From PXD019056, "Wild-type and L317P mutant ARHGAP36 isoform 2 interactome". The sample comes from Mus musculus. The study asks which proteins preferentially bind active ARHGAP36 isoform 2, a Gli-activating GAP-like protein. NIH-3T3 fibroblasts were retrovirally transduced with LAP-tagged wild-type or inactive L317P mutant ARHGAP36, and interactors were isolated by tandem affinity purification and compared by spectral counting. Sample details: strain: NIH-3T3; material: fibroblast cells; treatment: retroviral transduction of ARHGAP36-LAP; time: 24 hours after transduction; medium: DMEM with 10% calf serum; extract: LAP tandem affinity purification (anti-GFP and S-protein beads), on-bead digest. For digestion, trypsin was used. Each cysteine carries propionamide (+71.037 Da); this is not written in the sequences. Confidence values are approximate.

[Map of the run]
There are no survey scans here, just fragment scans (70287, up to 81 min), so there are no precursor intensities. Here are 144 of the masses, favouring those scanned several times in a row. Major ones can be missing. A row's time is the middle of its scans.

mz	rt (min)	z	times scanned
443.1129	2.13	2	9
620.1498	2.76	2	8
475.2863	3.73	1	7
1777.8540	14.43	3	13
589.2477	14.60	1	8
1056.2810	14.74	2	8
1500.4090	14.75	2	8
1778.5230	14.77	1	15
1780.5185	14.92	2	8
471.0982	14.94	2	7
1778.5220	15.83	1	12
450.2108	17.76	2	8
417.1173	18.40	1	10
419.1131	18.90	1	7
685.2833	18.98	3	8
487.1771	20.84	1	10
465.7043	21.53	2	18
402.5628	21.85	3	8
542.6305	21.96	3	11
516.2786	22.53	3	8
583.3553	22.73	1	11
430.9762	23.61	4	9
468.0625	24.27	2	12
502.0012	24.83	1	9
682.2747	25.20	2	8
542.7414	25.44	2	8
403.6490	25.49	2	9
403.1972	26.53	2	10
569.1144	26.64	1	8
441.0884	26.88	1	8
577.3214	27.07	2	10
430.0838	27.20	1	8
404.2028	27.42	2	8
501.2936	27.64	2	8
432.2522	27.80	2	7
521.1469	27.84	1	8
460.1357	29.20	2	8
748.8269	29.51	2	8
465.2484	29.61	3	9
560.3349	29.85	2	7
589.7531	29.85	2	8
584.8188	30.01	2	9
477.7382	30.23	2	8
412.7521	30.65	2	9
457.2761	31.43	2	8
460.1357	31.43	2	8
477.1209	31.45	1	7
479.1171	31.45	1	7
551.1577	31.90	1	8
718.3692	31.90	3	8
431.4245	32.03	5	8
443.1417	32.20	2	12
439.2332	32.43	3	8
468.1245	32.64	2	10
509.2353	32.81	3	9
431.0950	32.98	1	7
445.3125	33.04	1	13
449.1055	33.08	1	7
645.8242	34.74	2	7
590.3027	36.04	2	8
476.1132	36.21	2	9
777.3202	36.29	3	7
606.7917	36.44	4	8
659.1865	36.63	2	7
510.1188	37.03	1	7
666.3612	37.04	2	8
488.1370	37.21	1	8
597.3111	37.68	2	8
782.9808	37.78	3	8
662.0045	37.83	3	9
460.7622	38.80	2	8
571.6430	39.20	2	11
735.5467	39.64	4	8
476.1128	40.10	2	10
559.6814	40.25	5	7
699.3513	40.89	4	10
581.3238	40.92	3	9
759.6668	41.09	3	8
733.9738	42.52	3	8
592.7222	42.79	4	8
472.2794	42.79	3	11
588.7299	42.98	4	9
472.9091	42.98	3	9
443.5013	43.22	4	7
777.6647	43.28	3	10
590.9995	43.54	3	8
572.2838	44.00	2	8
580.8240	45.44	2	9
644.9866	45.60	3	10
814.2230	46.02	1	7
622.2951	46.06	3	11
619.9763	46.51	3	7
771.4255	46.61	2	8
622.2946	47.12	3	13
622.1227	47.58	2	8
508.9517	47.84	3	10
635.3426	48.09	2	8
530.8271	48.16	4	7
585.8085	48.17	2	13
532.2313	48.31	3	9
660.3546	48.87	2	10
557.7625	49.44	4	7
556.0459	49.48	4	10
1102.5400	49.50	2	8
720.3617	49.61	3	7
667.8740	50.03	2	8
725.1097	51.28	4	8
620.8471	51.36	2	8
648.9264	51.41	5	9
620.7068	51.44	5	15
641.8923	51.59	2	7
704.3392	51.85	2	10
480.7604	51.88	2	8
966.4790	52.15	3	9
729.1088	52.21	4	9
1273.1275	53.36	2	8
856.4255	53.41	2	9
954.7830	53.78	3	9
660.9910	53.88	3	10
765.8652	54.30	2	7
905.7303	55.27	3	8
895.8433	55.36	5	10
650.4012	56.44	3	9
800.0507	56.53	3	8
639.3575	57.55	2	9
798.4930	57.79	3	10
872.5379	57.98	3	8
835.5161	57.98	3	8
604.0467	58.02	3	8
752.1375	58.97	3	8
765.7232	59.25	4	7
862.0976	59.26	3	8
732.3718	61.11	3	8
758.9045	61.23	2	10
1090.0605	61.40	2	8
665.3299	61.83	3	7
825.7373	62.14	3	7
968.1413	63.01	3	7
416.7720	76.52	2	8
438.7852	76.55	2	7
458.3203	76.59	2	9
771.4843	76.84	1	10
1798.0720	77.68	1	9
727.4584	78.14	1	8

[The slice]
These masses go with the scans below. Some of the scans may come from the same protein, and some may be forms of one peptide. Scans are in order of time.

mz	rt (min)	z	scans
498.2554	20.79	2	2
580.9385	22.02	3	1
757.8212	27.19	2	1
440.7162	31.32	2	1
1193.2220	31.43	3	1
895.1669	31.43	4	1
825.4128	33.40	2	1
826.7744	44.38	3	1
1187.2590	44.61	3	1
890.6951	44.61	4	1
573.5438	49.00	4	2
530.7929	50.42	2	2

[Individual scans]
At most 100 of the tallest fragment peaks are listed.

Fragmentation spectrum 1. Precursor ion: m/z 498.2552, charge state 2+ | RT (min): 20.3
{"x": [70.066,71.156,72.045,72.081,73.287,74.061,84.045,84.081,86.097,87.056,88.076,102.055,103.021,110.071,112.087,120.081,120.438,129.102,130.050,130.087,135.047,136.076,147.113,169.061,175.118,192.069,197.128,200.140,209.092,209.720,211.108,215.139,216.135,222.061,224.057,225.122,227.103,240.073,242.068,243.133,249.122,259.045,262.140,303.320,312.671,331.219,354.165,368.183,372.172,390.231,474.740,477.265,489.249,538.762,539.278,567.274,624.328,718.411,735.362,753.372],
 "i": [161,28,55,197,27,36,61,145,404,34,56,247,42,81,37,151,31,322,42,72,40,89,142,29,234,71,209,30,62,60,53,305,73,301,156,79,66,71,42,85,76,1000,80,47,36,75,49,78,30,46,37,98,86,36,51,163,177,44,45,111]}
Interpretation: ELEFSKDK - firm, 99%
Assigned peaks: 84.05 is immonium E-H2O; 84.08 is immonium K-NH3; 86.10 is immonium L/I; 102.06 is a1; 120.08 is immonium F; 129.10 is y1-H2O; 130.09 is y1-NH3; 147.11 is y1; 215.14 is a2; 225.12 is b2-H2O; 243.13 is b2; 262.14 is y2; 312.67 is y5++; 354.17 is b3-H2O; 368.18 is y6-H2O++; 372.17 is b3; 390.23 is y3; 477.27 is y4; 489.25 is precursor-H2O++; 624.33 is y5; 735.36 is y6-H2O; 753.37 is y6

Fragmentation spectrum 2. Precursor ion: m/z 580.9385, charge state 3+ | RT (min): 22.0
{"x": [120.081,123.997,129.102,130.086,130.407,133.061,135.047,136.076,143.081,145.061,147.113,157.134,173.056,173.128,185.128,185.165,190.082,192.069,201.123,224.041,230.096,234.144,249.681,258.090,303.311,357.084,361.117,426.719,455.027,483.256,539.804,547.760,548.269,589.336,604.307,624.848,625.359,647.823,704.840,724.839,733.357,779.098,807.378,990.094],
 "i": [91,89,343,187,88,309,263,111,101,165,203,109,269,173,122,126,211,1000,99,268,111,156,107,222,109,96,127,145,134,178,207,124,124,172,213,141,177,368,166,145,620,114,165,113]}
Interpretation: GSMGNSIMRPNSSSTSK - firm, 99%
Assigned peaks: 129.10 is y1-H2O; 130.09 is y1-NH3; 145.06 is b2; 147.11 is y1; 234.14 is y2; 258.09 is b3-H2O; 547.76 is y10++; 604.31 is y11++; 647.82 is y12++; 704.84 is y13++; 724.84 is y14-NH3++; 733.36 is y14++; 807.38 is y8

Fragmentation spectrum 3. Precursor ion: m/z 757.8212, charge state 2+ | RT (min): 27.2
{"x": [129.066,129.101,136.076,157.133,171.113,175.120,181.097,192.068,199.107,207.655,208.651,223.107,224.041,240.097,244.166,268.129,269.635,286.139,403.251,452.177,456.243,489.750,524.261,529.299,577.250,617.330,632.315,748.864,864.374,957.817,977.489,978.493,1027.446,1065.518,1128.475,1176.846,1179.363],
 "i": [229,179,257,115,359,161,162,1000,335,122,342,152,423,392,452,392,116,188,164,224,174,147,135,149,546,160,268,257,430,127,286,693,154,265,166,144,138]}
Interpretation: EQETYCICGNGR - good, 90%
Assigned peaks: 136.08 is immonium Y; 175.12 is y1; 240.10 is b2-H2O; 577.25 is y5; 864.37 is y7; 1027.45 is y8; 1128.48 is y9

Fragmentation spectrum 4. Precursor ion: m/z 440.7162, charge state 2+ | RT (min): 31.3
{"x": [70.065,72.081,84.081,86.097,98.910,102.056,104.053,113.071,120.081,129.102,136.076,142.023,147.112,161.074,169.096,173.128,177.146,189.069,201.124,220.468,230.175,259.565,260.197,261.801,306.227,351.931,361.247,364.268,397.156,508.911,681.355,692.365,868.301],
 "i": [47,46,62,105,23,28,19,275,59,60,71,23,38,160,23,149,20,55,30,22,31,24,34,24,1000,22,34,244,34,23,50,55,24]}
Interpretation: GMEAMTLK - firm, 99%
Assigned peaks: 84.08 is immonium K-NH3; 86.10 is immonium L/I; 102.06 is immonium E; 104.05 is immonium M; 129.10 is y1-H2O; 147.11 is y1; 161.07 is a2; 189.07 is b2; 260.20 is y2; 361.25 is y3; 692.37 is y6

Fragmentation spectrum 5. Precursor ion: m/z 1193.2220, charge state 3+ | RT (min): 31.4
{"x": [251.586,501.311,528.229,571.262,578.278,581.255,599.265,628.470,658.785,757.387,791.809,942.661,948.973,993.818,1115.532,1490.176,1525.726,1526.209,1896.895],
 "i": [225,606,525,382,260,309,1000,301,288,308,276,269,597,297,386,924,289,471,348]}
Interpretation: APETEAPASQAGTDEPEPEGTAVQVQENQDTRPK - tentative, 60%; or another sequence or form - tentative, 40%
Assigned peaks: 501.31 is y4; 528.23 is b5; 581.26 is b6-H2O; 599.27 is b6; 948.97 is y17++; 1115.53 is y9; 1490.18 is y28++; 1525.73 is y29++

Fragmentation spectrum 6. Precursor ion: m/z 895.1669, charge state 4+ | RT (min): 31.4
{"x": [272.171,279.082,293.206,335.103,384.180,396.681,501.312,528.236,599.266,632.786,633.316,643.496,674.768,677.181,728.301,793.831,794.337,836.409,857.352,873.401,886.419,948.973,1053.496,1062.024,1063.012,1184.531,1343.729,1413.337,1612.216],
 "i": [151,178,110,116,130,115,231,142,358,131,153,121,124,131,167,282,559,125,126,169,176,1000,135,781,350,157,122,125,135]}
Interpretation: APETEAPASQAGTDEPEPEGTAVQVQENQDTRPK - tentative, 60%; or another sequence or form - tentative, 40%
Assigned peaks: 501.31 is y4; 528.24 is b5; 599.27 is b6; 948.97 is y17++; 1053.50 is b11; 1062.02 is y19++

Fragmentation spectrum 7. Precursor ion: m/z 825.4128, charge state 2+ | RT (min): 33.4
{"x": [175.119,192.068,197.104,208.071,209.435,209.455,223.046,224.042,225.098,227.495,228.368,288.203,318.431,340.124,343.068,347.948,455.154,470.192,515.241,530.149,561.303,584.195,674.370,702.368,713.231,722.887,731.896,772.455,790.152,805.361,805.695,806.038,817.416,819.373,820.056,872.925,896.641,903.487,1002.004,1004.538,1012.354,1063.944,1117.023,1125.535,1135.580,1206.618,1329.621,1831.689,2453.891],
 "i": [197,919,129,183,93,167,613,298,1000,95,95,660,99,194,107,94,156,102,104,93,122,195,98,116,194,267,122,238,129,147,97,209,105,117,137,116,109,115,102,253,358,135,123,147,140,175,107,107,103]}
Interpretation: SDLQAMTMPTTPTKK - good, 90%
Assigned peaks: 515.24 is b5; 772.46 is y7; 903.49 is y8; 1004.54 is y9; 1135.58 is y10; 1206.62 is y11

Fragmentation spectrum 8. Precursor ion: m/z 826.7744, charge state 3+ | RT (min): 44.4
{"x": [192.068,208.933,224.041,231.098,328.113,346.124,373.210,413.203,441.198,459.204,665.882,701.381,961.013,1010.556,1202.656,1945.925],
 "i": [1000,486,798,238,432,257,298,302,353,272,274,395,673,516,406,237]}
Interpretation: EESLVFVQTDKPIYKPEQTVK - good, 90%
Assigned peaks: 231.10 is a2; 328.11 is b3-H2O; 346.12 is b3; 441.20 is b4-H2O; 459.20 is b4; 665.88 is y11++; 701.38 is y6; 961.01 is y16++; 1010.56 is y17++; 1202.66 is y10

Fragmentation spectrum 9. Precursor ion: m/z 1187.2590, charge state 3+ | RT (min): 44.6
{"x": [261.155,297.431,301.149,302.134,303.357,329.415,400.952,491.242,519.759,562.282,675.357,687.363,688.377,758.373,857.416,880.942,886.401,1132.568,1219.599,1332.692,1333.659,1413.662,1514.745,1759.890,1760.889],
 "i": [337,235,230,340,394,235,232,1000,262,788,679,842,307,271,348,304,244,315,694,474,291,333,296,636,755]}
Interpretation: ATEVSKAPEASEAAATQASPTTQLSETQVLATENK - good, 90%
Assigned peaks: 261.16 is y2; 301.15 is ATQ internal; 302.13 is b3; 491.24 is y4; 562.28 is y5; 675.36 is y6; 687.36 is b7; 857.42 is b18++; 1132.57 is y10; 1219.60 is y11; 1332.69 is y12; 1413.66 is b15; 1514.75 is b16; 1759.89 is y16; 1760.89 is y16 M+1

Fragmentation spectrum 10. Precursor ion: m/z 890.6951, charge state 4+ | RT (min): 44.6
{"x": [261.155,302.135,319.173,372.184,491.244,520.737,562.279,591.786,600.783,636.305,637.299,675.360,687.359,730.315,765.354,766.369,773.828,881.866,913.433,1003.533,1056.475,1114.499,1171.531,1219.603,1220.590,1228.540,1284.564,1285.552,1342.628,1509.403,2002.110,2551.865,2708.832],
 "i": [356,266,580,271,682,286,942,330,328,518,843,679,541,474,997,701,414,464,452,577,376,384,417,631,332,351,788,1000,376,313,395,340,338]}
The same neutral mass as scan 9, at another charge and at about the same time. Shared peaks include scan 9's b3, b7, y2, y4, y5, y6 and y11.
Interpretation: ATEVSKAPEASEAAATQASPTTQLSETQVLATENK - good, 90%
Assigned peaks: 261.16 is y2; 302.14 is b3; 372.18 is y3-H2O; 491.24 is y4; 562.28 is y5; 591.79 is b12-H2O++; 600.78 is b12++; 636.31 is b13++; 675.36 is y6; 687.36 is b7; 1003.53 is y9; 1219.60 is y11; 1342.63 is b14
Likely also present: FSSCGGGGGSFGAGGGFGSR [z=2] - 637.30 is y7; 765.35 is y9; 1056.48 is y12; 1284.56 is y16

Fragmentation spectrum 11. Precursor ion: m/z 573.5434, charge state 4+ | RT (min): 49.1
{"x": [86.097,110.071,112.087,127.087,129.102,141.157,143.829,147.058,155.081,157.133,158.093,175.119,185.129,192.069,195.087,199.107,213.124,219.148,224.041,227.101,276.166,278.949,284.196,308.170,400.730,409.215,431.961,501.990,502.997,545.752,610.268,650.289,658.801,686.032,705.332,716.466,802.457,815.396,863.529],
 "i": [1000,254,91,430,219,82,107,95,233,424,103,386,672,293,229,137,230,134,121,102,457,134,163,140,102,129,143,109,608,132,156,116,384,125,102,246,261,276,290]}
Interpretation: GPTLGHVSLLPENDRWNETR - good, 90%
Assigned peaks: 86.10 is immonium L/I; 110.07 is immonium H; 112.09 is immonium R-NH3; 127.09 is a2; 155.08 is b2; 158.09 is y1-NH3; 175.12 is y1; 195.09 is GH internal; 199.11 is PT internal; 227.10 is PE internal; 276.17 is y2; 308.17 is LGH internal; 409.22 is TLGH internal; 545.75 is y8++; 610.27 is y9++; 650.29 is y10-NH3++; 658.80 is y10++; 705.33 is y5; 815.40 is y13++

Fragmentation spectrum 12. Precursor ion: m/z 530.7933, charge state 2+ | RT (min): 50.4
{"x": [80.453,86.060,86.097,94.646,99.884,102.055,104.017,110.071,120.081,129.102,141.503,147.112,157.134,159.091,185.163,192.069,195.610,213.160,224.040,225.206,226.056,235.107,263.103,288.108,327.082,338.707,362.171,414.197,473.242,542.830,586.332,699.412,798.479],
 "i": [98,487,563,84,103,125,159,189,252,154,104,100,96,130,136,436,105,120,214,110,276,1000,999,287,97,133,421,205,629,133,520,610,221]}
Interpretation: DFVILGSGPR - good, 90%
Assigned peaks: 86.10 is immonium L/I; 120.08 is immonium F; 185.16 is VI-CO internal; 213.16 is VI internal; 235.11 is a2; 263.10 is b2; 362.17 is b3; 473.24 is y5; 586.33 is y6; 699.41 is y7; 798.48 is y8

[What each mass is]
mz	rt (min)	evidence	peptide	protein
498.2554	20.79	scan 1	ELEFSKDK	Yme1l1
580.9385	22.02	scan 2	GSMGNSIMRPNSSSTSK	Znf462
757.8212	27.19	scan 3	EQETYCICGNGR	A2M of Bos taurus, a contaminant
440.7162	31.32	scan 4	GMEAMTLK	Ptpn14
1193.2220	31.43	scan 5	APETEAPASQAGTDEPEPEGTAVQVQENQDTRPK (uncertain)	Maged2, if the peptide is right
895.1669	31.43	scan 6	APETEAPASQAGTDEPEPEGTAVQVQENQDTRPK (uncertain)	Maged2, if the peptide is right
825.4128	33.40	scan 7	SDLQAMTMPTTPTKK	Maged2
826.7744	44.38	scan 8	EESLVFVQTDKPIYKPEQTVK	A2M of Bos taurus, a contaminant
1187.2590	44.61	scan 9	ATEVSKAPEASEAAATQASPTTQLSETQVLATENK	Maged2
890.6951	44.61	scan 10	ATEVSKAPEASEAAATQASPTTQLSETQVLATENK	Maged2
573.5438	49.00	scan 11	GPTLGHVSLLPENDRWNETR	Yme1l1
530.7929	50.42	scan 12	DFVILGSGPR	Znf462

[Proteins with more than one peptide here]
- Scans 1 and 11: 2 peptides of ATP-dependent zinc metalloprotease YME1L1 (Yme1l1, O88967). These scans cover residues 511-518 and 567-586 of its 715 residues.
- Scans 2 and 12: 2 peptides of Zinc finger protein 462 (Znf462, B1AWL2). These scans cover residues 321-337 and 1866-1875 of its 2495 residues.
- Scans 3 and 8: 2 peptides of Alpha-2-macroglobulin (A2M, Q7SIH1, Bos taurus), a common contaminant. These scans cover residues 125-145 and 843-854 of its 1510 residues.
- Scans 7, 9 and 10: 2 peptides of Melanoma-associated antigen D1 (Maged2, Q9ER67). These scans cover residues 66-100 and 111-125 of its 616 residues. Scans 5 and 6 may belong here too.